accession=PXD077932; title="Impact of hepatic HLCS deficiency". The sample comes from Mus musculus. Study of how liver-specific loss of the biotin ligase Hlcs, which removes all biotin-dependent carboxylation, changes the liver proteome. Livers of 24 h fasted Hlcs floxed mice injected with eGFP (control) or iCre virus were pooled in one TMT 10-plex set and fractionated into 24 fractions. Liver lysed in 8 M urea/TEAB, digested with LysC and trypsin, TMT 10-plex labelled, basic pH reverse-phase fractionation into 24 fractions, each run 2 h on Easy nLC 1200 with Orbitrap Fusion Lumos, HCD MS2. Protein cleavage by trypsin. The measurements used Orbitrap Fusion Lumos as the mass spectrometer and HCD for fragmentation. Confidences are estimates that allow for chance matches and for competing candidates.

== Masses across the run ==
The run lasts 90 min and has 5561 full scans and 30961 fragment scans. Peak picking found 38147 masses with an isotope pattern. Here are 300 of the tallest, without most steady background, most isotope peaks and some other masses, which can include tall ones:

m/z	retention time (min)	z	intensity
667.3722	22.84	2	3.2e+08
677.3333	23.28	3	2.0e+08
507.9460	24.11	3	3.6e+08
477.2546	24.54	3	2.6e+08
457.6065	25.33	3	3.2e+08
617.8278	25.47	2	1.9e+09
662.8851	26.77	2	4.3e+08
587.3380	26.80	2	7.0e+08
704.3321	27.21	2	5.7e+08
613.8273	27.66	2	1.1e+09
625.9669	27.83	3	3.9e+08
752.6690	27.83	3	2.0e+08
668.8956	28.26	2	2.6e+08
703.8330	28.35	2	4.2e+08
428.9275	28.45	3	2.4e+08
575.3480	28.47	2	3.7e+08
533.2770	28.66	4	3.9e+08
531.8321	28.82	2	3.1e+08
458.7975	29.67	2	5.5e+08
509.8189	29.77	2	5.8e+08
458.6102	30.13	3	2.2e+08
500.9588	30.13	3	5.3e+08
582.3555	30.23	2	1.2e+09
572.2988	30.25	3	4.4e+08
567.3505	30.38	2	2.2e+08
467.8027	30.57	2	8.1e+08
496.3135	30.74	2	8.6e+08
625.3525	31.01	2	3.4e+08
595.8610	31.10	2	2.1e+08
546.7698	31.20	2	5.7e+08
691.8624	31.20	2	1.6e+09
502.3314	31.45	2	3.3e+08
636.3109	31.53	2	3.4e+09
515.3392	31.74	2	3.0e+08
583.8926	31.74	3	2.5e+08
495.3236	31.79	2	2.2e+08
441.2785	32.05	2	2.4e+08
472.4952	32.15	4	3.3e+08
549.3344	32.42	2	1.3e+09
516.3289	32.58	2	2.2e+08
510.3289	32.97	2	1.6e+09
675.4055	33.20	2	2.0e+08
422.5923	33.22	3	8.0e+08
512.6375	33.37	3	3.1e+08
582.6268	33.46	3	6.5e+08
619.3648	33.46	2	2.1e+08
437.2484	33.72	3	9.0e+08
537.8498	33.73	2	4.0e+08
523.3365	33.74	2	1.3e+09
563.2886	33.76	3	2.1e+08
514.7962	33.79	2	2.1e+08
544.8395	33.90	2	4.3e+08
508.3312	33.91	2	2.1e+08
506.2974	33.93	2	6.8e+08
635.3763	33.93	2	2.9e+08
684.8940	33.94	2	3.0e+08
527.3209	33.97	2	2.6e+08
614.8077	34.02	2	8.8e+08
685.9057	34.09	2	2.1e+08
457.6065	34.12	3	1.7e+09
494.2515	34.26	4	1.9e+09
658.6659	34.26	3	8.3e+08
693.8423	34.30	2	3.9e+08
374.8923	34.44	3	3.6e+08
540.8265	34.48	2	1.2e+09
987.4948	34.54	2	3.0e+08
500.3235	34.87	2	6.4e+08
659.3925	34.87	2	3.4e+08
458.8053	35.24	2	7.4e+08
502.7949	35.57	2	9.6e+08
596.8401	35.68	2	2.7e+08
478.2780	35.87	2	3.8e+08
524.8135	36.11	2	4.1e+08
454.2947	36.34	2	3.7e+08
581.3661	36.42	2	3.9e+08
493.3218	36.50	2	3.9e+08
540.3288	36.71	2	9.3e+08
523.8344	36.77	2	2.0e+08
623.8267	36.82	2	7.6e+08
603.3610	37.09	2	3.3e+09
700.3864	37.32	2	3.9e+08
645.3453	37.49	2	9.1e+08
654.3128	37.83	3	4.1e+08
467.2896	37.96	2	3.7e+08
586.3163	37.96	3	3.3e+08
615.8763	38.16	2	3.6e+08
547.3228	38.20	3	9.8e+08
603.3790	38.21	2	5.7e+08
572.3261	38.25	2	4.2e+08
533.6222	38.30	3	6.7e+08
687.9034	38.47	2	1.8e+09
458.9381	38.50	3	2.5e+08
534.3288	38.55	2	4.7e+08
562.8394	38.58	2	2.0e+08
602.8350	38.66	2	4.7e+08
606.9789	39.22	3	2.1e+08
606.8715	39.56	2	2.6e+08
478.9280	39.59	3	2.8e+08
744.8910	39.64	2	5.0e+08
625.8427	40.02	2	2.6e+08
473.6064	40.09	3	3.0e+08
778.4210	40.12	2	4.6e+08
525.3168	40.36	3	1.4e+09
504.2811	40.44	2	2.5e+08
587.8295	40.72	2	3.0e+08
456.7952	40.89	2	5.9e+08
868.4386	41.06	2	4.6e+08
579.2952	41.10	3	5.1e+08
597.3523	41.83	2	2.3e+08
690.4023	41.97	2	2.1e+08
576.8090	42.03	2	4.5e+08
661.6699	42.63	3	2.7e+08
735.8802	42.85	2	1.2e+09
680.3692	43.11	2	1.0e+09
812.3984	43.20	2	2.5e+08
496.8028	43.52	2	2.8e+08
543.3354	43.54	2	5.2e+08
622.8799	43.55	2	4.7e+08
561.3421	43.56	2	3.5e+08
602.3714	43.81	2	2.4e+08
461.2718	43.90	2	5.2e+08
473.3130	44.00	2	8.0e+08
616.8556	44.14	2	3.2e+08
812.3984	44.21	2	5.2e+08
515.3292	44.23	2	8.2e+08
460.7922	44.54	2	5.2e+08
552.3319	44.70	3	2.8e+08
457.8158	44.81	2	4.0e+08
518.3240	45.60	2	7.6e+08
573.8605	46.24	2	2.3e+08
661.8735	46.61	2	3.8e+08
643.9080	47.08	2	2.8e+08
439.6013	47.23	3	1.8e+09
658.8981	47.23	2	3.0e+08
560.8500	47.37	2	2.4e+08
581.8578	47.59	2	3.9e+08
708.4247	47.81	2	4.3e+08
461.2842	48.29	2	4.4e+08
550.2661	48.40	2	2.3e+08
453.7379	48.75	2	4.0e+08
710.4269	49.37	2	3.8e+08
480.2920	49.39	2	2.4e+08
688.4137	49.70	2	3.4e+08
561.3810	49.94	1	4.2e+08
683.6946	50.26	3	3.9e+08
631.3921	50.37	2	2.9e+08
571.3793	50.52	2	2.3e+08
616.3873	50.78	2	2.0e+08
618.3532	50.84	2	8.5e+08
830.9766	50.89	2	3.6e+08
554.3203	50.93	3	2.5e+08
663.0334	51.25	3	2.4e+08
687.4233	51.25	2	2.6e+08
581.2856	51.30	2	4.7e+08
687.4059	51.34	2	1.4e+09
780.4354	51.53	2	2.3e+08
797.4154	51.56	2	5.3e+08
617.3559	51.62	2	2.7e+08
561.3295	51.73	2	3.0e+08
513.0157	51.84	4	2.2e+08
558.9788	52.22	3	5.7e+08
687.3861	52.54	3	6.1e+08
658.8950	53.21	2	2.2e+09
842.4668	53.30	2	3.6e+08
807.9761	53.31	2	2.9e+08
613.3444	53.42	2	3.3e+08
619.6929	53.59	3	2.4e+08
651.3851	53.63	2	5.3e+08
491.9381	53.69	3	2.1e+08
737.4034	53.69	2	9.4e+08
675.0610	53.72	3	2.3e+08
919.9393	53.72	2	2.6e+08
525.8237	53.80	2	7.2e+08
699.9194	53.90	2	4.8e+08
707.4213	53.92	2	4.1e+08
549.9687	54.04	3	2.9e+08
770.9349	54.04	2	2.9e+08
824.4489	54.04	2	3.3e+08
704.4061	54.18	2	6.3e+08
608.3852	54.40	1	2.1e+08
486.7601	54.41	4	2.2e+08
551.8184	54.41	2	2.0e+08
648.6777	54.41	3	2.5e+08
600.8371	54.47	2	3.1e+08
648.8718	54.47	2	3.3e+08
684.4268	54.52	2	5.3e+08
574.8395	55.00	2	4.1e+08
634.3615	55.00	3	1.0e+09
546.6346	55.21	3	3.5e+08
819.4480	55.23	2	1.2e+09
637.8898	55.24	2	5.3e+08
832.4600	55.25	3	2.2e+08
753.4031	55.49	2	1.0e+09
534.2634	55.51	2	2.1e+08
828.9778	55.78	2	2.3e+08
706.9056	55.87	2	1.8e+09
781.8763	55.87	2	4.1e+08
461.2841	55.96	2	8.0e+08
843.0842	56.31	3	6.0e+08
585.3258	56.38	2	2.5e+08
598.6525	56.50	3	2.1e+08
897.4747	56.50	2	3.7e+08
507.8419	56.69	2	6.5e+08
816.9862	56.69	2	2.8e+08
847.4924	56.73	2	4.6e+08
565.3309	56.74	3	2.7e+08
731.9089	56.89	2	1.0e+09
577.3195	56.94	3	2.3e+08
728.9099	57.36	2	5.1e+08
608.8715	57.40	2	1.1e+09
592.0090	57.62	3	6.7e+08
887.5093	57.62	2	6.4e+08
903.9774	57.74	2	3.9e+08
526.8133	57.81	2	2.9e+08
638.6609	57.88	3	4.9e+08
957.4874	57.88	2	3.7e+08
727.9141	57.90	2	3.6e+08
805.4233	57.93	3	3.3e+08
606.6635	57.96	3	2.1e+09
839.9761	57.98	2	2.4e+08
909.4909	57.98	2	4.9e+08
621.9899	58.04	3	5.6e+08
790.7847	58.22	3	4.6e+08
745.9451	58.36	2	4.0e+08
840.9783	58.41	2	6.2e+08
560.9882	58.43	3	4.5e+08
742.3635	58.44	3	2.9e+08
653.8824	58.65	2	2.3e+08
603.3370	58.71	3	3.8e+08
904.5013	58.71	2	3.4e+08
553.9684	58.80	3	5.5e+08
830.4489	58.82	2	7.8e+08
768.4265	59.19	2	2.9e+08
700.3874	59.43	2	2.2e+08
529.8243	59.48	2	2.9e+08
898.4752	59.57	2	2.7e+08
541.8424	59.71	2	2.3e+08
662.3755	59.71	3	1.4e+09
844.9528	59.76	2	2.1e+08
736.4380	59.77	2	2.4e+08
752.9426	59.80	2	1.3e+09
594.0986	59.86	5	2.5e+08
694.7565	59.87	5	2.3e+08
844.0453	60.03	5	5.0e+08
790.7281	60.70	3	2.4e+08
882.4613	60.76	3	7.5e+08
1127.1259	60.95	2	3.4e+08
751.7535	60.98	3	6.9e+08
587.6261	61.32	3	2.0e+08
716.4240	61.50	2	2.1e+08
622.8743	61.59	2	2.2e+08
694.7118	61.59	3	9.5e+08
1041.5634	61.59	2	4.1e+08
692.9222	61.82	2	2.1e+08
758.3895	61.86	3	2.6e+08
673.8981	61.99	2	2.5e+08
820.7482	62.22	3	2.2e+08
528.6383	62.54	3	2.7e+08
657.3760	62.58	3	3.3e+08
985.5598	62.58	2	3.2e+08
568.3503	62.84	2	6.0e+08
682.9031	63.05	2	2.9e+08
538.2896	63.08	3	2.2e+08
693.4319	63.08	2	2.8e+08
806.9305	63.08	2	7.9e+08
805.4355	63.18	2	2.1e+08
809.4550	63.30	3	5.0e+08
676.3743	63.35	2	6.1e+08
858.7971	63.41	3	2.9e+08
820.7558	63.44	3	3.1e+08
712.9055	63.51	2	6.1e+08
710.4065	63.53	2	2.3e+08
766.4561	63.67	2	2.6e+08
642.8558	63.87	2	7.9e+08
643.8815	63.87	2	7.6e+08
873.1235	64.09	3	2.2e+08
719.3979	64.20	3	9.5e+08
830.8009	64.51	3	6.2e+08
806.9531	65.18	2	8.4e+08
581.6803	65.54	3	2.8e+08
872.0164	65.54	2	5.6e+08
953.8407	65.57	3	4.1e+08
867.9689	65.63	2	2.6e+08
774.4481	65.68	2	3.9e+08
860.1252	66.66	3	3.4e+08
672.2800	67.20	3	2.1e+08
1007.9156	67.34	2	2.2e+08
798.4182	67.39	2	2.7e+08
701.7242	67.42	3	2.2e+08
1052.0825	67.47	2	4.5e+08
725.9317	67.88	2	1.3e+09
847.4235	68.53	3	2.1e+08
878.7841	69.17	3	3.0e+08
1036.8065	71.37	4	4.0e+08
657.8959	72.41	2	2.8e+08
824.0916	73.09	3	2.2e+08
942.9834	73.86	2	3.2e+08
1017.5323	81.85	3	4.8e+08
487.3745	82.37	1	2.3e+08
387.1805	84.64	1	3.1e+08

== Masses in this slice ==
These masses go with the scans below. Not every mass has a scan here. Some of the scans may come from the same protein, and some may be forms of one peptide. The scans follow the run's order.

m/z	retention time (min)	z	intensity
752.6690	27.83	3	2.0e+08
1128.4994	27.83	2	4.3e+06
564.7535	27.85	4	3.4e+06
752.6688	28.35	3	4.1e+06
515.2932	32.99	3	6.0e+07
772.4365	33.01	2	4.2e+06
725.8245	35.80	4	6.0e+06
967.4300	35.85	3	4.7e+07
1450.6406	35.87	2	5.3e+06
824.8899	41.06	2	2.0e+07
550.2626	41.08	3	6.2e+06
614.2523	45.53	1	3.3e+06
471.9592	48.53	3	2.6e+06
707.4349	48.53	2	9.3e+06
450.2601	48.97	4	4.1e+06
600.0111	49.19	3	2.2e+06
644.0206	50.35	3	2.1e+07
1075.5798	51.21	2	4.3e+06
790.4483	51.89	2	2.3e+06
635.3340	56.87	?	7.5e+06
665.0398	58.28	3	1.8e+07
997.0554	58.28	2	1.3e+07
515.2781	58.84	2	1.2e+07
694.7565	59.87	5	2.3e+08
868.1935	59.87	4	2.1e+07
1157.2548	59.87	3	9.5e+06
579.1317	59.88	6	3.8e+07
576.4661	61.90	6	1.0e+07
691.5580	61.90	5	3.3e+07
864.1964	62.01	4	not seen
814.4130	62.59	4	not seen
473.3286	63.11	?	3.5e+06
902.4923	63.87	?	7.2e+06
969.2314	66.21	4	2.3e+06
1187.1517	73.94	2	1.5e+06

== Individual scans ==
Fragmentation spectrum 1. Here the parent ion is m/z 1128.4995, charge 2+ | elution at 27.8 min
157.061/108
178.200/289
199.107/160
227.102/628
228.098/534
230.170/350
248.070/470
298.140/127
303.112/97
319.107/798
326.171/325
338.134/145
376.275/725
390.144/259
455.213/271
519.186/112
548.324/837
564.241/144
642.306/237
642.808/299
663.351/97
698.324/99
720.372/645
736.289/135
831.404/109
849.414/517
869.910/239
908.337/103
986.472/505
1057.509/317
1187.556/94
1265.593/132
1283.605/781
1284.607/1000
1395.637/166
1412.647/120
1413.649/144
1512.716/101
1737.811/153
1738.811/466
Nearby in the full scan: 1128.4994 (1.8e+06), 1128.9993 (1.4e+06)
Plausible peptides:
1. SC(cam)AAEPEVEPEAHEGDGDK(tmt) 99%
Peak identities: 199.107: internal EP-CO, 227.102: internal EP, 230.170: whole tag, 248.070: b(2), 298.140: internal AEP, 303.112: internal C(cam)AA, 319.107: b(3), 326.171: internal PEV, 376.275: y(1), 390.144: b(4), 455.213: internal EPEV, 519.186: b(5), 548.324: y(3), 564.241: internal PEAHE, 642.306: y(10)++, 642.808: y(10)++ isotope, 663.351: y(4), 720.372: y(5), 831.404: y(6)-H2O, 849.414: y(6), 986.472: y(7), 1057.509: y(8), 1265.593: y(10)-H2O, 1283.605: y(10), 1284.607: y(10) isotope, 1412.647: y(11), 1413.649: y(11) isotope, 1737.811: y(14)

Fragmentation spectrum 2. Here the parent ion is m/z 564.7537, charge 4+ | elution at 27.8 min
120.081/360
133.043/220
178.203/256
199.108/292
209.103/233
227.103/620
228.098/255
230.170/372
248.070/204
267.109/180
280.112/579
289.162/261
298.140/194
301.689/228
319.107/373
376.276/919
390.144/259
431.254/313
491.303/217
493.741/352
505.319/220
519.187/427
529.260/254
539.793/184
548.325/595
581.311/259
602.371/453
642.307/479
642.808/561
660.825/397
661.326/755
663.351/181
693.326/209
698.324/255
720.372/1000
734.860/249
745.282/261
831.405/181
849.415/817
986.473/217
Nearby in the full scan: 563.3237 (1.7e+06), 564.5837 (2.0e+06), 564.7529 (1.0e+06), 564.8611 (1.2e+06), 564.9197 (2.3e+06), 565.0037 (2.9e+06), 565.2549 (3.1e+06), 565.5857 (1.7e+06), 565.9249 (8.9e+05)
The same neutral mass as scan 1, in a different charge state and at about the same time. Recurring here: scan 1's b(5), y(1), y(3), y(4), y(5), y(6), y(7) and y(10)++.
Plausible peptides:
1. SC(cam)AAEPEVEPEAHEGDGDK(tmt) 99%
Peak identities: 133.043: imm C(cam), 199.108: internal EP-CO, 209.103: internal AH, 227.103: internal EP, 230.170: whole tag, 248.070: b(2), 267.109: internal HE, 298.140: internal AEP, 319.107: b(3), 376.276: y(1), 390.144: b(4), 491.303: y(2), 493.741: y(7)++, 519.187: b(5), 529.260: y(8)++, 548.325: y(3), 642.307: y(10)++, 642.808: y(10)++ isotope, 663.351: y(4), 720.372: y(5), 745.282: b(7), 831.405: y(6)-H2O, 849.415: y(6), 986.473: y(7)

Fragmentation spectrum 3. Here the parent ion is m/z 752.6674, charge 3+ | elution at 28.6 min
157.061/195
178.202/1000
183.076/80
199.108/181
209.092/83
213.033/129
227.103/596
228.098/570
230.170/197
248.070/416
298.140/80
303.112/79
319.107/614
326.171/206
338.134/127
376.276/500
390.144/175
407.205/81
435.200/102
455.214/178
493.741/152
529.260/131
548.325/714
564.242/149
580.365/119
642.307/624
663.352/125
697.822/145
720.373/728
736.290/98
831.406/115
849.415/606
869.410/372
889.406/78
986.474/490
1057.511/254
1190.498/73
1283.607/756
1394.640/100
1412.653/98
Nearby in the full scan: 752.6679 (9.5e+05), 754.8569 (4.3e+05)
Same neutral mass as scan 1, at another charge. Shared peaks include that scan's y(4), y(5), y(6), y(7), y(8), y(10), y(10)++ and y(11).
Plausible peptides:
1. SC(cam)AAEPEVEPEAHEGDGDK(tmt) 99%
Peak identities: 199.108: internal EP-CO, 209.092: internal EP-H2O, 227.103: internal EP, 230.170: whole tag, 248.070: b(2), 298.140: internal AEP, 303.112: internal C(cam)AA, 319.107: b(3), 326.171: internal PEV, 376.276: y(1), 390.144: b(4), 435.200: internal PEAH, 455.214: internal EPEV, 493.741: y(7)++, 529.260: y(8)++, 548.325: y(3), 564.242: internal PEAHE, 642.307: y(10)++, 663.352: y(4), 697.822: y(11)-H2O++, 720.373: y(5), 831.406: y(6)-H2O, 849.415: y(6), 869.410: y(14)++, 986.474: y(7), 1057.511: y(8), 1283.607: y(10), 1394.640: y(11)-H2O, 1412.653: y(11)

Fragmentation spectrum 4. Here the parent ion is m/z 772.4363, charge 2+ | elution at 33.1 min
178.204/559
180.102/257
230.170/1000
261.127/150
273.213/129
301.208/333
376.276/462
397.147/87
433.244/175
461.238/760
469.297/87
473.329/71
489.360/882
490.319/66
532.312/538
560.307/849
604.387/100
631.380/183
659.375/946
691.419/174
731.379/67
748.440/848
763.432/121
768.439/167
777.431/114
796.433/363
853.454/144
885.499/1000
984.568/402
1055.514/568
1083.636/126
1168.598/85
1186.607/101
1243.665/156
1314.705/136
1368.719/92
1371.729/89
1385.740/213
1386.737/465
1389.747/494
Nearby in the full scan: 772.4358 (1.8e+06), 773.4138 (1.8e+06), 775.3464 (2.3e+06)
Plausible peptides:
1. (tmt)-AC(cam)VVHGSDLK(tmt) 99%
Peak identities: 230.170: whole tag, 273.213: a(1), 301.208: b(1), 376.276: y(1), 397.147: internal HGSD, 433.244: a(2), 461.238: b(2), 489.360: y(2), 532.312: a(3), 560.307: b(3), 604.387: y(3), 631.380: a(4), 659.375: b(4), 691.419: y(4), 748.440: y(5), 763.432: precursor-H2O++, 768.439: a(5), 796.433: b(5), 853.454: b(6), 885.499: y(6), 984.568: y(7), 1055.514: b(8), 1083.636: y(8), 1168.598: b(9), 1243.665: y(9)

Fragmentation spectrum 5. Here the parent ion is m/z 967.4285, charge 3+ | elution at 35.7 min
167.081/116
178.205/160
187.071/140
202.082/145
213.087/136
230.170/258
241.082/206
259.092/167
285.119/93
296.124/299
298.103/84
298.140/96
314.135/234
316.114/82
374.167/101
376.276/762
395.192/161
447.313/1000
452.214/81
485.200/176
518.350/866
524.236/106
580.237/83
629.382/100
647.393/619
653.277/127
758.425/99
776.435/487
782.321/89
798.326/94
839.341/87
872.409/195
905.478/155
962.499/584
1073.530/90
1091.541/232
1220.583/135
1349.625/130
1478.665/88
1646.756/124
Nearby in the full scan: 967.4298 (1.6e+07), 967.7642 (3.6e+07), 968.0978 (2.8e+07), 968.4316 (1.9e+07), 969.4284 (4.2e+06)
Plausible peptides:
1. NSTPSEPDSGQGPPAEEEEGEEEAAK(tmt) 99%
Peak identities: 187.071: internal EG, 202.082: b(2), 213.087: internal PD, 230.170: whole tag, 241.082: internal EE-H2O, 259.092: internal EE, 285.119: b(3)-H2O, 296.124: internal PSE-H2O, 298.103: internal EEG-H2O, 298.140: internal PAE, 314.135: internal PSE, 316.114: internal EEG, 376.276: y(1), 395.192: internal PPAE, 447.313: y(2), 485.200: internal PDSGQ, 518.350: y(3), 524.236: internal PPAEE, 629.382: y(4)-H2O, 647.393: y(4), 653.277: internal PPAEEE, 758.425: y(5)-H2O, 776.435: y(5), 872.409: y(14)++, 905.478: y(6), 962.499: y(7), 1073.530: y(8)-H2O, 1091.541: y(8), 1220.583: y(9), 1349.625: y(10), 1478.665: y(11), 1646.756: y(13)

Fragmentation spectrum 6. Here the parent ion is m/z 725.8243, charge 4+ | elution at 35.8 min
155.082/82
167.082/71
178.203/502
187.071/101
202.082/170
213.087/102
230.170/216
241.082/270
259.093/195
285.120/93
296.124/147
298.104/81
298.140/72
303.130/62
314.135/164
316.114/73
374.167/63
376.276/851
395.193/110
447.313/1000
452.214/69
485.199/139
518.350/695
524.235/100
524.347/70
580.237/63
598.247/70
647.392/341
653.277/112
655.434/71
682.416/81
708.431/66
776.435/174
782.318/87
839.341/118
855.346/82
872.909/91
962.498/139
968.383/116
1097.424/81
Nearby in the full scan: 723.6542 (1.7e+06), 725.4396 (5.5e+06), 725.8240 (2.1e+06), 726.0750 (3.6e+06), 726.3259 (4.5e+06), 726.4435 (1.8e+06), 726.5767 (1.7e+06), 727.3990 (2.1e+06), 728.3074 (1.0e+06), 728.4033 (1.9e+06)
The same neutral mass as scan 5, in a different charge state and at about the same time. Recurring here: that scan's b(2), y(1), y(2), y(3), y(4), y(5) and y(7).
Plausible peptides:
1. NSTPSEPDSGQGPPAEEEEGEEEAAK(tmt) 90%
Peak identities: 155.082: internal GP, 187.071: internal EG, 202.082: b(2), 213.087: internal PD, 230.170: whole tag, 241.082: internal EE-H2O, 259.093: internal EE, 285.120: b(3)-H2O, 296.124: internal PSE-H2O, 298.104: internal EEG-H2O, 298.140: internal PAE, 303.130: b(3), 314.135: internal PSE, 316.114: internal EEG, 376.276: y(1), 395.193: internal PPAE, 447.313: y(2), 485.199: internal PDSGQ, 518.350: y(3), 524.235: internal PPAEE, 598.247: b(6)-H2O, 647.392: y(4), 653.277: internal PPAEEE, 776.435: y(5), 962.498: y(7)

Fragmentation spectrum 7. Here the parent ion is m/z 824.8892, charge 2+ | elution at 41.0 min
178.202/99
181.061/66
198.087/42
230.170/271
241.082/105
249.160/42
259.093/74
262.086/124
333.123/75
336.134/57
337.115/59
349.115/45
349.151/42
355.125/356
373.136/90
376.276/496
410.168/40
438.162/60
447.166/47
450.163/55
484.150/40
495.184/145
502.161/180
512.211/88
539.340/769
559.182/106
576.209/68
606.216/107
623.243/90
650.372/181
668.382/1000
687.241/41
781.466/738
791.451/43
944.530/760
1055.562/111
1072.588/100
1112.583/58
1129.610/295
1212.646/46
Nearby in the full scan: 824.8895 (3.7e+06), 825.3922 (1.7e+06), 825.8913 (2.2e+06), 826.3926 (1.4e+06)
Plausible peptides:
1. EENM(ox)GQYIEYK(tmt) 99%
Peak identities: 230.170: whole tag, 241.082: b(2)-H2O, 259.093: b(2), 262.086: internal NM(ox), 333.123: internal M(ox)GQ, 349.151: internal GQY, 355.125: b(3)-H2O, 373.136: b(3), 376.276: y(1), 447.166: internal NM(ox)GQ, 502.161: b(4)-H2O, 539.340: y(2), 559.182: b(5)-H2O, 650.372: y(3)-H2O, 668.382: y(3), 687.241: b(6)-H2O, 781.466: y(4), 944.530: y(5), 1055.562: y(6)-NH3, 1072.588: y(6), 1112.583: y(7)-NH3, 1129.610: y(7), 1212.646: y(8)-CH4SO

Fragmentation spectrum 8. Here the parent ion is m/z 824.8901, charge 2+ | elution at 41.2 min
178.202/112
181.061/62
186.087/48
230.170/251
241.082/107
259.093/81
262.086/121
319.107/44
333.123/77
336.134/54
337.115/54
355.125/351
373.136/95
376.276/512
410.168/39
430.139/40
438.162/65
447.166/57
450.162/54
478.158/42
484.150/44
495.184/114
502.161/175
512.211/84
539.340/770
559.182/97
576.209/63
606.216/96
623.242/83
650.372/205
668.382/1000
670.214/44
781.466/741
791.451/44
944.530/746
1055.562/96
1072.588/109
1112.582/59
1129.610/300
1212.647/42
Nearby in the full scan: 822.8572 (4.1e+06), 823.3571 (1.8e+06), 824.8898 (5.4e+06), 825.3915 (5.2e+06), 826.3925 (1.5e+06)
The same precursor as scan 7 and at about the same time. Shared peaks include that scan's b(3), y(1), y(2), y(3), y(4), y(5), y(6) and y(7).
Plausible peptides:
1. EENM(ox)GQYIEYK(tmt) 99%
Peak identities: 186.087: internal GQ, 230.170: whole tag, 241.082: b(2)-H2O, 259.093: b(2), 262.086: internal NM(ox), 319.107: internal NM(ox)G, 333.123: internal M(ox)GQ, 355.125: b(3)-H2O, 373.136: b(3), 376.276: y(1), 447.166: internal NM(ox)GQ, 502.161: b(4)-H2O, 539.340: y(2), 559.182: b(5)-H2O, 650.372: y(3)-H2O, 668.382: y(3), 781.466: y(4), 944.530: y(5), 1055.562: y(6)-NH3, 1072.588: y(6), 1112.582: y(7)-NH3, 1129.610: y(7), 1212.647: y(8)-CH4SO

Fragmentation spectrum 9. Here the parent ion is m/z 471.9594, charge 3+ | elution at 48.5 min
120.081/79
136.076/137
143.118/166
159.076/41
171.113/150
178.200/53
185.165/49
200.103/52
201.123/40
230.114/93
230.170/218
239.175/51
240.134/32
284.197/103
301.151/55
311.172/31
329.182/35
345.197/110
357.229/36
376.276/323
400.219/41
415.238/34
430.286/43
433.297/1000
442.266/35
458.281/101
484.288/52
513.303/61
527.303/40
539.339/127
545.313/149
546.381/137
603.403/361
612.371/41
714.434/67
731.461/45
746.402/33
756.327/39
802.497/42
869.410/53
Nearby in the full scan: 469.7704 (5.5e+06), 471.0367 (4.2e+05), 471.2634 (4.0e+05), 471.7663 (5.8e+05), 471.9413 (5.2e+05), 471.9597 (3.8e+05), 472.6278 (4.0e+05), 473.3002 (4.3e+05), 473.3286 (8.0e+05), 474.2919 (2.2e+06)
Plausible peptides:
1. VALVTGAAQGIGK(tmt) 99%
Peak identities: 143.118: a(2), 159.076: internal TG, 171.113: b(2), 200.103: internal AQ, 201.123: internal VT, 230.114: internal TGA, 230.170: whole tag, 284.197: b(3), 301.151: internal TGAA, 329.182: internal VTGA, 376.276: y(1), 433.297: y(2), 546.381: y(3), 603.403: y(4), 612.371: b(7), 714.434: y(5)-NH3, 731.461: y(5), 802.497: y(6)

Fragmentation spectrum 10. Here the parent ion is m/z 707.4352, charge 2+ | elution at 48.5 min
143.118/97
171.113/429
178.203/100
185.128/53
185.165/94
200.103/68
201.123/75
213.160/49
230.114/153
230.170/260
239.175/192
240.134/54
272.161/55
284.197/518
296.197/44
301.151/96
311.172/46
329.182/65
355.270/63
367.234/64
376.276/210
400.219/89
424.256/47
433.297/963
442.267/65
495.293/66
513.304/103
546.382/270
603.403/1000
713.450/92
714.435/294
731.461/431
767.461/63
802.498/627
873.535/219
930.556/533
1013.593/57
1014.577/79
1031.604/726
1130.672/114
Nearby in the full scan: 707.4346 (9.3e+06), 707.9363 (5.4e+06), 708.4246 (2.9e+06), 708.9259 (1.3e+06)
The same neutral mass as scan 9, at another charge and at about the same time. Recurring here: that scan's b(2), b(3), y(1), y(2), y(3), y(4), y(5) and y(6).
Plausible peptides:
1. VALVTGAAQGIGK(tmt) 99%
Peak identities: 143.118: a(2), 171.113: b(2), 185.128: internal AL, 185.165: internal LV-CO, 200.103: internal AQ, 201.123: internal VT, 213.160: internal LV, 230.114: internal TGA, 230.170: whole tag, 284.197: b(3), 301.151: internal TGAA, 329.182: internal VTGA, 376.276: y(1), 433.297: y(2), 546.382: y(3), 603.403: y(4), 714.435: y(5)-NH3, 731.461: y(5), 802.498: y(6), 873.535: y(7), 930.556: y(8), 1013.593: y(9)-H2O, 1014.577: y(9)-NH3, 1031.604: y(9), 1130.672: y(10)

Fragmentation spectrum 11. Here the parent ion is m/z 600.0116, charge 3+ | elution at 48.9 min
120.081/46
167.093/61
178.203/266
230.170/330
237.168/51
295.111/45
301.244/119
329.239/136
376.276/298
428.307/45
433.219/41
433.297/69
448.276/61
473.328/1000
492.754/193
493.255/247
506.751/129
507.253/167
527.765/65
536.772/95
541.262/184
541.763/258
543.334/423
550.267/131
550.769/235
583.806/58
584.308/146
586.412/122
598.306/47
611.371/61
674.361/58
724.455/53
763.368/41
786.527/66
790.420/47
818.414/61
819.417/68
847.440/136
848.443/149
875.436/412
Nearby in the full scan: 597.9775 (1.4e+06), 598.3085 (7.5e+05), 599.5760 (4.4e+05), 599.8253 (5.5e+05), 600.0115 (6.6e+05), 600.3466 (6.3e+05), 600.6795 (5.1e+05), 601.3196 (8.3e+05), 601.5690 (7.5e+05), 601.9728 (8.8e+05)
Plausible peptides:
1. RFELQGSGHSLLPK(tmt) 99%
Peak identities: 120.081: imm F, 230.170: whole tag, 237.168: y(2)++, 376.276: y(1), 433.219: b(3), 473.328: y(2), 506.751: b(9)++, 541.262: b(10)-H2O++, 550.267: b(10)++, 586.412: y(3), 674.361: b(5), 786.527: y(5), 790.420: a(7), 818.414: b(7), 847.440: a(8), 848.443: a(8) isotope, 875.436: b(8)

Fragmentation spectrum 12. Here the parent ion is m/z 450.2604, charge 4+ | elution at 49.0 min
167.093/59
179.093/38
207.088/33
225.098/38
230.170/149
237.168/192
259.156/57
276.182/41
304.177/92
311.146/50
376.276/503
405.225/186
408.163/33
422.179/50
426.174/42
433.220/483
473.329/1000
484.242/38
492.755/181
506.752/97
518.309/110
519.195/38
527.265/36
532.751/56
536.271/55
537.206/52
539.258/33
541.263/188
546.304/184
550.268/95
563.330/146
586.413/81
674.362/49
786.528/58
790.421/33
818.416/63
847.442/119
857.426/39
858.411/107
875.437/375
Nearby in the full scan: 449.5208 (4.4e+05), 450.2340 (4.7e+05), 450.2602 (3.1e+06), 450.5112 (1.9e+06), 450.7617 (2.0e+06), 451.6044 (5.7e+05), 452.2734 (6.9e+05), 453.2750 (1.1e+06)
The same neutral mass as scan 11, at another charge and at about the same time. Shared peaks include scan 11's b(8), b(9)++, b(10)++, y(1), y(2), y(2)++, y(3) and y(5).
Plausible peptides:
1. RFELQGSGHSLLPK(tmt) 99%
Peak identities: 207.088: internal HS-H2O, 225.098: internal HS, 230.170: whole tag, 237.168: y(2)++, 276.182: a(2), 304.177: b(2), 376.276: y(1), 405.225: a(3), 433.220: b(3), 473.329: y(2), 506.752: b(9)++, 518.309: a(4), 541.263: b(10)-H2O++, 546.304: b(4), 550.268: b(10)++, 586.413: y(3), 674.362: b(5), 786.528: y(5), 790.421: a(7), 818.416: b(7), 847.442: a(8), 857.426: b(8)-H2O, 858.411: b(8)-NH3, 875.437: b(8)

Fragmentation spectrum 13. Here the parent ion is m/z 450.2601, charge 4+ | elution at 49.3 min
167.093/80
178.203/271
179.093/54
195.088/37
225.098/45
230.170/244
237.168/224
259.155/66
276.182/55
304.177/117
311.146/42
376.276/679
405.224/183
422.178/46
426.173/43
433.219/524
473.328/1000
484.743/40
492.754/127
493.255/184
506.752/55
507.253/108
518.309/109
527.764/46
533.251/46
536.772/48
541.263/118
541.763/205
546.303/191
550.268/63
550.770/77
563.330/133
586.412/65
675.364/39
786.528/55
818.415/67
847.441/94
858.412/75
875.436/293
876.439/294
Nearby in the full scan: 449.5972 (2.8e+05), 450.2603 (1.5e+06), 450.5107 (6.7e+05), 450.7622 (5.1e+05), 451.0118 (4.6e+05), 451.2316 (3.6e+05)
Same precursor as scan 12 and at about the same time. Recurring here: scan 12's b(8), b(9)++, b(10)++, y(1), y(2), y(2)++, y(3) and y(5).
Plausible peptides:
1. RFELQGSGHSLLPK(tmt) 99%
Peak identities: 167.093: internal GH-CO, 195.088: internal GH, 225.098: internal HS, 230.170: whole tag, 237.168: y(2)++, 276.182: a(2), 304.177: b(2), 376.276: y(1), 405.224: a(3), 433.219: b(3), 473.328: y(2), 506.752: b(9)++, 518.309: a(4), 541.263: b(10)-H2O++, 546.303: b(4), 550.268: b(10)++, 550.770: b(10)++ isotope, 586.412: y(3), 786.528: y(5), 818.415: b(7), 847.441: a(8), 858.412: b(8)-NH3, 875.436: b(8), 876.439: b(8) isotope

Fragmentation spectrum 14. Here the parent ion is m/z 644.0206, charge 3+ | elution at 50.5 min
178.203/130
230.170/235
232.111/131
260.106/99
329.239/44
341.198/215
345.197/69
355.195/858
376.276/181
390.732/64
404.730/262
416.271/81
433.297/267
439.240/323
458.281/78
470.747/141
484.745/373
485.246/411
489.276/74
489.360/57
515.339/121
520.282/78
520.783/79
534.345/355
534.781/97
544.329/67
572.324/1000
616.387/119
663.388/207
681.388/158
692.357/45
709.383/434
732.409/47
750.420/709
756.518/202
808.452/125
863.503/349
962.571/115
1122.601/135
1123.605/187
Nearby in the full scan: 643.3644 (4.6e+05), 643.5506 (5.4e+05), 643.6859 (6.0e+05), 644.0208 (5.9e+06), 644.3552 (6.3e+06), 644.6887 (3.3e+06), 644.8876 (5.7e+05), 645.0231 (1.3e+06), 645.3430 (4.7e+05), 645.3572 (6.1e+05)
Plausible peptides:
1. (tmt)-DLNHVC(cam)VISETGK(tmt) 99%
Peak identities: 230.170: whole tag, 232.111: internal VC(cam)-CO, 260.106: internal VC(cam), 345.197: b(1), 355.195: b(4)++, 376.276: y(1), 404.730: b(5)++, 416.271: y(2)-NH3, 433.297: y(2), 458.281: b(2), 484.745: b(6)++, 485.246: b(6)++ isotope, 534.345: y(3), 544.329: a(3), 572.324: b(3), 663.388: y(4), 681.388: a(4), 692.357: b(4)-NH3, 709.383: b(4), 732.409: y(5)-H2O, 750.420: y(5), 808.452: b(5), 863.503: y(6), 962.571: y(7), 1122.601: y(8), 1123.605: y(8) isotope

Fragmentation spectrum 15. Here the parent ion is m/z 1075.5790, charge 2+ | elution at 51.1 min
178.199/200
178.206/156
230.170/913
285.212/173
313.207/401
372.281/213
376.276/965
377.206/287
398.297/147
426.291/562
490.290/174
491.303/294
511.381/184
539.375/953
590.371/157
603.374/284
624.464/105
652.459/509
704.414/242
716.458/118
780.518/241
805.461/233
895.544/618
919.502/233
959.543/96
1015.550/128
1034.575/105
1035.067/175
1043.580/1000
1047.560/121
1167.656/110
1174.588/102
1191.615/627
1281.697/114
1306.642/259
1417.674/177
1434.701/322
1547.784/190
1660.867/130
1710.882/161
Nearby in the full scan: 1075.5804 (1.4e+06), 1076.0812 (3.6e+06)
Plausible peptides:
1. (tmt)-M(ox)ILIQDGSQNTNVDK(tmt) 99%
Peak identities: 230.170: whole tag, 376.276: y(1), 377.206: b(1), 426.291: b(2)-CH4SO, 490.290: b(2), 491.303: y(2), 539.375: b(3)-CH4SO, 590.371: y(3), 603.374: b(3), 652.459: b(4)-CH4SO, 704.414: y(4), 716.458: b(4), 780.518: b(5)-CH4SO, 805.461: y(5), 895.544: b(6)-CH4SO, 919.502: y(6), 959.543: b(6), 1043.580: precursor-CH4SO++, 1047.560: y(7), 1167.656: b(9)-CH4SO, 1174.588: y(9)-NH3, 1191.615: y(9), 1281.697: b(10)-CH4SO, 1306.642: y(10), 1417.674: y(11)-NH3, 1434.701: y(11), 1547.784: y(12), 1660.867: y(13), 1710.882: b(14)-CH4SO

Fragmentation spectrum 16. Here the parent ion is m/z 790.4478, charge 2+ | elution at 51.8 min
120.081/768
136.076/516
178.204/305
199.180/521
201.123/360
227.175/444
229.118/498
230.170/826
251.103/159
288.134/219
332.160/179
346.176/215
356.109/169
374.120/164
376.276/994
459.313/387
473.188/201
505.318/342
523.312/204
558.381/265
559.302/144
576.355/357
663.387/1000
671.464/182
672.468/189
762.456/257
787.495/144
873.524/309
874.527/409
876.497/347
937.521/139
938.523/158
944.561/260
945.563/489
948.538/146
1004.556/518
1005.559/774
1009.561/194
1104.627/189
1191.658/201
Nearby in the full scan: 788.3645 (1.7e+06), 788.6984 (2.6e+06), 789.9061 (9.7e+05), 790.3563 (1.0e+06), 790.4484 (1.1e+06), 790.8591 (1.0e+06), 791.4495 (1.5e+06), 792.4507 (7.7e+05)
Plausible peptides:
1. LLYSVGANVSAEK(tmt) 99%
Peak identities: 136.076: imm Y, 199.180: a(2), 227.175: b(2), 230.170: whole tag, 376.276: y(1), 505.318: y(2), 576.355: y(3), 663.387: y(4), 762.456: y(5), 876.497: y(6)

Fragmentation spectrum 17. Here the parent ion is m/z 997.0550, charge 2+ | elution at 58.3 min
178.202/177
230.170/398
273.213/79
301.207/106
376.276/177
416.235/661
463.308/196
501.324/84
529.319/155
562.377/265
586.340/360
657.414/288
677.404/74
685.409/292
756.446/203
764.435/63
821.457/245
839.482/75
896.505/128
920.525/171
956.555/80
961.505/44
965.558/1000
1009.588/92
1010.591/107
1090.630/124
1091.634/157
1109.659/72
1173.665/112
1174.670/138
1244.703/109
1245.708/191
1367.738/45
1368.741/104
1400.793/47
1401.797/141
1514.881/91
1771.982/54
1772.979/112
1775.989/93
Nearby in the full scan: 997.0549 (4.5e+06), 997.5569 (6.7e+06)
Plausible peptides:
1. (tmt)-ADIGVAM(ox)GIVGSDVSK(tmt) 99%
Peak identities: 230.170: whole tag, 273.213: a(1), 301.207: b(1), 376.276: y(1), 416.235: b(2), 463.308: y(2), 501.324: a(3), 529.319: b(3), 562.377: y(3), 586.340: b(4), 657.414: a(5), 677.404: y(4), 685.409: b(5), 756.446: b(6), 764.435: y(5), 821.457: y(6), 839.482: b(7)-CH4SO, 896.505: b(8)-CH4SO, 920.525: y(7), 1009.588: b(9)-CH4SO, 1010.591: b(9)-CH4SO isotope, 1090.630: y(9), 1091.634: y(9) isotope, 1173.665: y(10)-CH4SO, 1174.670: y(10)-CH4SO isotope, 1244.703: y(11)-CH4SO, 1367.738: b(13)-CH4SO, 1400.793: y(13)-CH4SO

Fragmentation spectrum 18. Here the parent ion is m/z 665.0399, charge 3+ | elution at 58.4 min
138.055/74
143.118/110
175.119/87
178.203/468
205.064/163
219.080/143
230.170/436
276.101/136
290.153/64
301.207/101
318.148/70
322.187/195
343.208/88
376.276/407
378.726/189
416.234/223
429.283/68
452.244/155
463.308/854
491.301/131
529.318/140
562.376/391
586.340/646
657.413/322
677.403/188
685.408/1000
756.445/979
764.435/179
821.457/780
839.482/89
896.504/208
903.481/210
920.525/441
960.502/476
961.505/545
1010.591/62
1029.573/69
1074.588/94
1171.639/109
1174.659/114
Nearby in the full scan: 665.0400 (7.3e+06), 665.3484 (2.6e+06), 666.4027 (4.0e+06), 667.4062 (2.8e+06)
The same neutral mass as scan 17, in a different charge state and at about the same time. Shared peaks include scan 17's b(6), y(1), y(2), y(3), y(4), y(5), y(6) and y(7).
Plausible peptides:
1. (tmt)-ADIGVAM(ox)GIVGSDVSK(tmt) 99%
Peak identities: 205.064: internal M(ox)G, 219.080: internal AM(ox), 230.170: whole tag, 276.101: internal AM(ox)G, 301.207: b(1), 318.148: internal VAM(ox), 376.276: y(1), 416.234: b(2), 463.308: y(2), 529.318: b(3), 562.376: y(3), 586.340: b(4), 657.413: a(5), 677.403: y(4), 685.408: b(5), 756.445: b(6), 764.435: y(5), 821.457: y(6), 839.482: b(7)-CH4SO, 896.504: b(8)-CH4SO, 903.481: b(7), 920.525: y(7), 960.502: b(8), 961.505: b(8) isotope

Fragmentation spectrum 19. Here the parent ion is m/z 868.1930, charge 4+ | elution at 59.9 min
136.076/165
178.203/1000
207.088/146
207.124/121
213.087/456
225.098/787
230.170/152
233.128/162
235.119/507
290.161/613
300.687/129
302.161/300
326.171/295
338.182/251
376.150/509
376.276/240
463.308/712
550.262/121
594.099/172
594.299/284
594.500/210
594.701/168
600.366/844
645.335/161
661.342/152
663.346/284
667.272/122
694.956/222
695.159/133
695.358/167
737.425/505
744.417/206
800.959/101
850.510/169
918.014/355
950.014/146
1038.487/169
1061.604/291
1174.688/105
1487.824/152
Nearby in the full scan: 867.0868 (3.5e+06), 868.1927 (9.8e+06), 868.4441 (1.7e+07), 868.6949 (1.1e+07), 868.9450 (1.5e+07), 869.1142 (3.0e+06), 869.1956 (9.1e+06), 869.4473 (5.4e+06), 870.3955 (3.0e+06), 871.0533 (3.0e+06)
Plausible peptides:
1. HSLPDLPYDYGALEPHINAQIM(ox)QLHHSK(tmt) 85%
Peak identities: 136.076: imm Y, 207.088: b(2)-H2O, 207.124: internal PH-CO, 213.087: internal PD, 225.098: b(2), 230.170: whole tag, 235.119: internal PH, 300.687: y(3)++, 326.171: internal LPD, 338.182: b(3), 376.150: internal PYD, 376.276: y(1), 463.308: y(2), 550.262: b(5), 600.366: y(3), 645.335: b(6)-H2O, 661.342: internal PHINAQ, 663.346: b(6), 667.272: internal PYDYGA, 737.425: y(4), 850.510: y(5), 918.014: y(14)-CH4SO++, 950.014: y(14)++, 1038.487: b(9), 1061.604: y(7)-CH4SO, 1174.688: y(8)-CH4SO, 1487.824: y(11)-CH4SO

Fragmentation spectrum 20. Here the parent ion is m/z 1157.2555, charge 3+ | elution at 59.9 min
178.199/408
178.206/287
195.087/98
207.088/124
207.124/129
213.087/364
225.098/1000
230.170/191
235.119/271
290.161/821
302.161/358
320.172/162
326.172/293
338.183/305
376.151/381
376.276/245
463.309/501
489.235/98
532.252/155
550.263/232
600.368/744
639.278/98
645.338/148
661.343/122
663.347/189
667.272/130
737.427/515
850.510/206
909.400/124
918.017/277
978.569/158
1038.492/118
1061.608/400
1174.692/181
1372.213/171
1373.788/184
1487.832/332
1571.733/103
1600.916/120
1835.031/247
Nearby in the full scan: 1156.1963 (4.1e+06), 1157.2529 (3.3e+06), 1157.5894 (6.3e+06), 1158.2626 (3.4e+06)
Same neutral mass as scan 19, in a different charge state and at about the same time. The peaks in common include that scan's b(5), b(6), b(9), y(1), y(2), y(3), y(4) and y(5).
Plausible peptides:
1. HSLPDLPYDYGALEPHINAQIM(ox)QLHHSK(tmt) 85%
Peak identities: 207.088: b(2)-H2O, 207.124: internal PH-CO, 213.087: internal PD, 225.098: b(2), 230.170: whole tag, 235.119: internal PH, 320.172: b(3)-H2O, 326.172: internal LPD, 338.183: b(3), 376.151: internal PYD, 376.276: y(1), 463.309: y(2), 489.235: internal DLPY, 532.252: b(5)-H2O, 550.263: b(5), 600.368: y(3), 645.338: b(6)-H2O, 661.343: internal PHINAQ, 663.347: b(6), 667.272: internal PYDYGA, 737.427: y(4), 850.510: y(5), 978.569: y(6), 1038.492: b(9), 1061.608: y(7)-CH4SO, 1174.692: y(8)-CH4SO, 1373.788: y(10)-CH4SO, 1487.832: y(11)-CH4SO, 1571.733: b(14), 1600.916: y(12)-CH4SO, 1835.031: y(14)-CH4SO

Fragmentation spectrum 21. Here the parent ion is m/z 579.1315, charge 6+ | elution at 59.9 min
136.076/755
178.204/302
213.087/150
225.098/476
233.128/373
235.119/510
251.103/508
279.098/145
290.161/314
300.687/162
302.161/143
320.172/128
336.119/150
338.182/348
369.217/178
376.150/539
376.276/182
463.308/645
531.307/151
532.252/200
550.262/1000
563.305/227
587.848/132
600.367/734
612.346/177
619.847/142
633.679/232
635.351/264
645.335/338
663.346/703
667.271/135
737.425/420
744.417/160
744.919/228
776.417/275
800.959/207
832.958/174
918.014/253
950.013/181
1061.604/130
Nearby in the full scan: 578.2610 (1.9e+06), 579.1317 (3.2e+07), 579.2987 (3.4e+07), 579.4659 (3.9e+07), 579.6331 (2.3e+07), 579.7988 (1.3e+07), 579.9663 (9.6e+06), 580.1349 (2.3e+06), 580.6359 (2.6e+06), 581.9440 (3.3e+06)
The same neutral mass as scan 20, in a different charge state and at about the same time. Shared peaks include scan 20's b(2), b(3), b(5), b(6), y(1), y(2), y(3) and y(4).
Plausible peptides:
1. HSLPDLPYDYGALEPHINAQIM(ox)QLHHSK(tmt) 90%
Peak identities: 136.076: imm Y, 213.087: internal PD, 225.098: b(2), 235.119: internal PH, 251.103: internal YD-CO, 279.098: internal YD, 300.687: y(3)++, 320.172: b(3)-H2O, 336.119: internal DYG, 338.182: b(3), 369.217: y(4)++, 376.150: internal PYD, 376.276: y(1), 463.308: y(2), 531.307: y(7)-CH4SO++, 532.252: b(5)-H2O, 550.262: b(5), 563.305: y(7)++, 587.848: y(8)-CH4SO++, 600.367: y(3), 619.847: y(8)++, 633.679: y(14)+++, 635.351: a(6), 645.335: b(6)-H2O, 663.346: b(6), 667.271: internal PYDYGA, 737.425: y(4), 744.417: y(11)-CH4SO++, 744.919: y(11)-CH4SO++ isotope, 776.417: y(11)++, 800.959: y(12)-CH4SO++, 832.958: y(12)++, 918.014: y(14)-CH4SO++, 950.013: y(14)++, 1061.604: y(7)-CH4SO

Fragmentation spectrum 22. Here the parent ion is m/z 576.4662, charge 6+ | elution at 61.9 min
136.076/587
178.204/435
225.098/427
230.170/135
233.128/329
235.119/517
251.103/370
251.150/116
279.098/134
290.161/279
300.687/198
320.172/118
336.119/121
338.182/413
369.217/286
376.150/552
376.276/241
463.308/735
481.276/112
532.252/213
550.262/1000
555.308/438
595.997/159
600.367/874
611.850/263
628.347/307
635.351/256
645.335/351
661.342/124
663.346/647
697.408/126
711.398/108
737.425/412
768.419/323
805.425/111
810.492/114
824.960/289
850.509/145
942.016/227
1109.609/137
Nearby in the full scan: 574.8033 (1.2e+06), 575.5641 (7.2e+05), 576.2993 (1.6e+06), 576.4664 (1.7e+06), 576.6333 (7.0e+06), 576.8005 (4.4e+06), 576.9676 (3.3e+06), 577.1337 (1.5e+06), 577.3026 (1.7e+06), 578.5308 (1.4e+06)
Against scan 19, this peptide measures about 15.99 Da lighter. Recurring here: that scan's b(5), b(6), y(1), y(2), y(3), y(3)++, y(4) and y(5). Moved by the same mass, divided by the ion's charge: that scan's y(14)++ to 942.016.
Plausible peptides:
1. HSLPDLPYDYGALEPHINAQIMQLHHSK(tmt) 99%
Peak identities: 136.076: imm Y, 225.098: b(2), 230.170: whole tag, 235.119: internal PH, 251.103: internal YD-CO, 251.150: internal HI, 279.098: internal YD, 300.687: y(3)++, 320.172: b(3)-H2O, 336.119: internal DYG, 338.182: b(3), 369.217: y(4)++, 376.150: internal PYD, 376.276: y(1), 463.308: y(2), 481.276: y(6)-NH3++, 532.252: b(5)-H2O, 550.262: b(5), 555.308: y(7)++, 595.997: y(13)+++, 600.367: y(3), 611.850: y(8)++, 628.347: y(14)+++, 635.351: a(6), 645.335: b(6)-H2O, 661.342: internal PHINAQ, 663.346: b(6), 711.398: y(10)++, 737.425: y(4), 768.419: y(11)++, 824.960: y(12)++, 850.509: y(5), 942.016: y(14)++, 1109.609: y(7)

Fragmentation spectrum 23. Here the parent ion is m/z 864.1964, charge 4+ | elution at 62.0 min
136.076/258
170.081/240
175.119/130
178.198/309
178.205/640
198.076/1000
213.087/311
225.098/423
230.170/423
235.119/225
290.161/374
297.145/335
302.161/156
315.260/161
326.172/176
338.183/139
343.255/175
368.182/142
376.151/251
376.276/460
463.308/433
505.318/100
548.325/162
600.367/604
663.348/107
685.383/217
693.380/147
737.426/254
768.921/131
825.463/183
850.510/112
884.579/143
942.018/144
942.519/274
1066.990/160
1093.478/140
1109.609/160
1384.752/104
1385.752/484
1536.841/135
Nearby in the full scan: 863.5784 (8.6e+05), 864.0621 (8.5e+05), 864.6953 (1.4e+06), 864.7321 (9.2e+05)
Same neutral mass as scan 22, at another charge and at about the same time. Shared peaks include that scan's b(6), y(1), y(2), y(3), y(4), y(5), y(7) and y(14)++.
Plausible peptides:
1. HSLPDLPYDYGALEPHINAQIMQLHHSK(tmt) 90%
Peak identities: 136.076: imm Y, 225.098: b(2), 230.170: whole tag, 326.172: internal LPD, 338.183: b(3), 376.151: internal PYD, 376.276: y(1), 463.308: y(2), 600.367: y(3), 663.348: b(6), 737.426: y(4), 850.510: y(5), 942.018: y(14)++, 942.519: y(14)++ isotope, 1109.609: y(7)

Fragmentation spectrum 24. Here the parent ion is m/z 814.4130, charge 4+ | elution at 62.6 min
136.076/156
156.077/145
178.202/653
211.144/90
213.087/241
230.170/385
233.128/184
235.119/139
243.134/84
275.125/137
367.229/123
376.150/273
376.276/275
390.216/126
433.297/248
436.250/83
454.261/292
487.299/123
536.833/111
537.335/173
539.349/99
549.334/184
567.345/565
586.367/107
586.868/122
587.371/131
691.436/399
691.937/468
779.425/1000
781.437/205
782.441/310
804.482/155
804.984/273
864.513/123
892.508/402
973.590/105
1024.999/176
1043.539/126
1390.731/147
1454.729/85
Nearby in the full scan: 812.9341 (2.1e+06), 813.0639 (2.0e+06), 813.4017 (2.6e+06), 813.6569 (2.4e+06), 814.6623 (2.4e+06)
Plausible peptides:
1. (tmt)-HSLPDLPYDYGALEPHINAQIM(ox)QLHH 85%
Peak identities: 136.076: y(3)+++, 156.077: y(1), 230.170: whole tag, 275.125: y(2)-H2O, 367.229: b(1), 376.150: internal PYD, 390.216: b(5)++, 436.250: b(2)-H2O, 454.261: b(2), 539.349: a(3), 549.334: b(3)-H2O, 567.345: b(3), 779.425: b(5), 864.513: a(6), 892.508: b(6), 1043.539: y(9)-CH4SO, 1390.731: y(12)-CH4SO, 1454.729: y(12)

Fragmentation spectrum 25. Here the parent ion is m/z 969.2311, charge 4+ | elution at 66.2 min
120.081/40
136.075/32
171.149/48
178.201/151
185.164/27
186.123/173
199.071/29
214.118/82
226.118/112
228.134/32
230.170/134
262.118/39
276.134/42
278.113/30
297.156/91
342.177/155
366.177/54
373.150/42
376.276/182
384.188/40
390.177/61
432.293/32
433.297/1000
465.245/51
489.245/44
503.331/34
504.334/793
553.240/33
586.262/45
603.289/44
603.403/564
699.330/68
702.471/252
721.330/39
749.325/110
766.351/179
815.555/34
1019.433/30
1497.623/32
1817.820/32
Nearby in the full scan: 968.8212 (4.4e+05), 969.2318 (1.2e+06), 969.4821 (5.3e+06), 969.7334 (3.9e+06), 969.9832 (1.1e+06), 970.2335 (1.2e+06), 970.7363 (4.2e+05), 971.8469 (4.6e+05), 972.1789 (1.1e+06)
Plausible peptides:
1. NVQFNYPQASVTDVTQNNFHNYFGGSEIVVAGK(tmt) 90%
Peak identities: 120.081: imm F, 136.075: imm Y, 186.123: a(2), 214.118: b(2), 226.118: internal PQ, 228.134: internal VQ, 230.170: whole tag, 262.118: internal FN, 276.134: internal QF, 278.113: internal NY, 297.156: internal PQA, 342.177: b(3), 376.276: y(1), 384.188: internal PQAS, 390.177: internal QFN, 433.297: y(2), 489.245: b(4), 504.334: y(3), 553.240: internal QFNY, 586.262: b(5)-NH3, 603.289: b(5), 603.403: y(4), 702.471: y(5), 749.325: b(6)-NH3, 766.351: b(6), 815.555: y(6)

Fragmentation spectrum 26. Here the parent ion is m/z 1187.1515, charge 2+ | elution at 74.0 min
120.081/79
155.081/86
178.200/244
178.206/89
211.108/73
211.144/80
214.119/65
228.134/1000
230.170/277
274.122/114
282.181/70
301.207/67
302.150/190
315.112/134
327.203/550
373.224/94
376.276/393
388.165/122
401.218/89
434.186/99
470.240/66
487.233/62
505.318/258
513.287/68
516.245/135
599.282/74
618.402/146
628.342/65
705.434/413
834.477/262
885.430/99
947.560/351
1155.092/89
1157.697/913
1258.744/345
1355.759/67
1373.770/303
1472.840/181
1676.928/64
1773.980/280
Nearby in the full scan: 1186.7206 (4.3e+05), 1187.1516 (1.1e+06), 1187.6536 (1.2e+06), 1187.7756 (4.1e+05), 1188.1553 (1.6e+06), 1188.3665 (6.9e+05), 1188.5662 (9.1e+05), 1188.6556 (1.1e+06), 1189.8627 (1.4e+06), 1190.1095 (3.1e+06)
Plausible peptides:
1. LNVIC(cam)PGFVDTPILESIEK(tmt) 98%
Peak identities: 120.081: imm F, 155.081: internal PG, 211.108: b(2)-NH3, 211.144: internal PI, 214.119: internal NV, 228.134: b(2), 230.170: whole tag, 274.122: internal IC(cam), 302.150: internal PGF, 315.112: internal C(cam)PG, 327.203: b(3), 376.276: y(1), 401.218: internal PGFV, 470.240: internal VIC(cam)P, 487.233: internal NVIC(cam), 505.318: y(2), 516.245: internal PGFVD, 618.402: y(3), 705.434: y(4), 834.477: y(5), 947.560: y(6), 1157.697: y(8), 1258.744: y(9), 1355.759: y(10)-H2O, 1373.770: y(10), 1472.840: y(11), 1676.928: y(13), 1773.980: y(14)

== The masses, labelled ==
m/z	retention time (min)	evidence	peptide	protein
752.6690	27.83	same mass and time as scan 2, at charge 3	SC(cam)AAEPEVEPEAHEGDGDK(tmt)	Hdgf
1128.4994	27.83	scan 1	SC(cam)AAEPEVEPEAHEGDGDK(tmt)	Hdgf
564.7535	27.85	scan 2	SC(cam)AAEPEVEPEAHEGDGDK(tmt)	Hdgf
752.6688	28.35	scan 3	SC(cam)AAEPEVEPEAHEGDGDK(tmt)	Hdgf
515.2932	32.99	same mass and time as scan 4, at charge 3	(tmt)-AC(cam)VVHGSDLK(tmt)	Atp1a1 (or a close relative)
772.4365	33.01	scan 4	(tmt)-AC(cam)VVHGSDLK(tmt)	Atp1a1 (or a close relative)
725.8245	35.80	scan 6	NSTPSEPDSGQGPPAEEEEGEEEAAK(tmt)	Hdgf
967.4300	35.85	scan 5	NSTPSEPDSGQGPPAEEEEGEEEAAK(tmt)	Hdgf
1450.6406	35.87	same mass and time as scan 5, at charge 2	NSTPSEPDSGQGPPAEEEEGEEEAAK(tmt)	Hdgf
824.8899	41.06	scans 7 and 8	EENM(ox)GQYIEYK(tmt)	Hpgd
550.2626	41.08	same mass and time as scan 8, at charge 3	EENM(ox)GQYIEYK(tmt)	Hpgd
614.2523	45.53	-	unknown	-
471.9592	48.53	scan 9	VALVTGAAQGIGK(tmt)	Hpgd
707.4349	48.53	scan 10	VALVTGAAQGIGK(tmt)	Hpgd
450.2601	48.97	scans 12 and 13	RFELQGSGHSLLPK(tmt)	Vwa8
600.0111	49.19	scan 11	RFELQGSGHSLLPK(tmt)	Vwa8
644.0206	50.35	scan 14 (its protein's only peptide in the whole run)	(tmt)-DLNHVC(cam)VISETGK(tmt)	Hprt1 (rests on one peptide)
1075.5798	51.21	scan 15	(tmt)-M(ox)ILIQDGSQNTNVDK(tmt)	Khsrp
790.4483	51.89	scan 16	LLYSVGANVSAEK(tmt)	Vwa8
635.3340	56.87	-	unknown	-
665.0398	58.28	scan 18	(tmt)-ADIGVAM(ox)GIVGSDVSK(tmt)	Atp1a1
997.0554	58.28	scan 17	(tmt)-ADIGVAM(ox)GIVGSDVSK(tmt)	Atp1a1
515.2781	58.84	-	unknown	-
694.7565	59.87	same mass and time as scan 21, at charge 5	HSLPDLPYDYGALEPHINAQIM(ox)QLHHSK(tmt)	Sod2
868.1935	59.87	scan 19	HSLPDLPYDYGALEPHINAQIM(ox)QLHHSK(tmt)	Sod2
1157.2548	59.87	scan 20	HSLPDLPYDYGALEPHINAQIM(ox)QLHHSK(tmt)	Sod2
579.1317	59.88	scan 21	HSLPDLPYDYGALEPHINAQIM(ox)QLHHSK(tmt)	Sod2
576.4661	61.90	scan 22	HSLPDLPYDYGALEPHINAQIMQLHHSK(tmt)	Sod2
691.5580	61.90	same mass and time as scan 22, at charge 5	HSLPDLPYDYGALEPHINAQIMQLHHSK(tmt)	Sod2
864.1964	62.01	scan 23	HSLPDLPYDYGALEPHINAQIMQLHHSK(tmt)	Sod2
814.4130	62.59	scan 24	(tmt)-HSLPDLPYDYGALEPHINAQIM(ox)QLHH	Sod2
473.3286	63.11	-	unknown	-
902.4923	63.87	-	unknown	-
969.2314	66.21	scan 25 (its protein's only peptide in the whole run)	NVQFNYPQASVTDVTQNNFHNYFGGSEIVVAGK(tmt)	Itih2 (rests on one peptide)
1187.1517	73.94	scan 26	LNVIC(cam)PGFVDTPILESIEK(tmt)	Hpgd

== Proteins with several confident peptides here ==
- Scans 1, 2, 3, 5 and 6: 2 peptides of Hepatoma-derived growth factor (Hdgf, P51859). These scans cover residues 107-125 and 198-223 of its 237 residues.
- Scans 4, 17 and 18: 2 peptides of Sodium/potassium-transporting ATPase subunit alpha-1 (Atp1a1, Q8VDN2). These scans cover residues 662-671 and 728-743 of its 1023 residues. 1 of the peptides could also come from a close relative.
- Scans 7, 8, 9, 10 and 26: 3 peptides of 15-hydroxyprostaglandin dehydrogenase [NAD(+)] (Hpgd, Q8VCC1). These scans cover residues 7-19 and 178-207 of its 269 residues.
- Scans 11, 12, 13 and 16: 2 peptides of von Willebrand factor A domain-containing protein 8 (Vwa8, Q8CC88). These scans cover residues 276-288 and 360-373 of its 1905 residues.
- Scans 19, 20, 21, 22, 23 and 24: 2 peptides of Superoxide dismutase [Mn], mitochondrial (Sod2, P09671). These scans cover residues 26-53 of its 222 residues.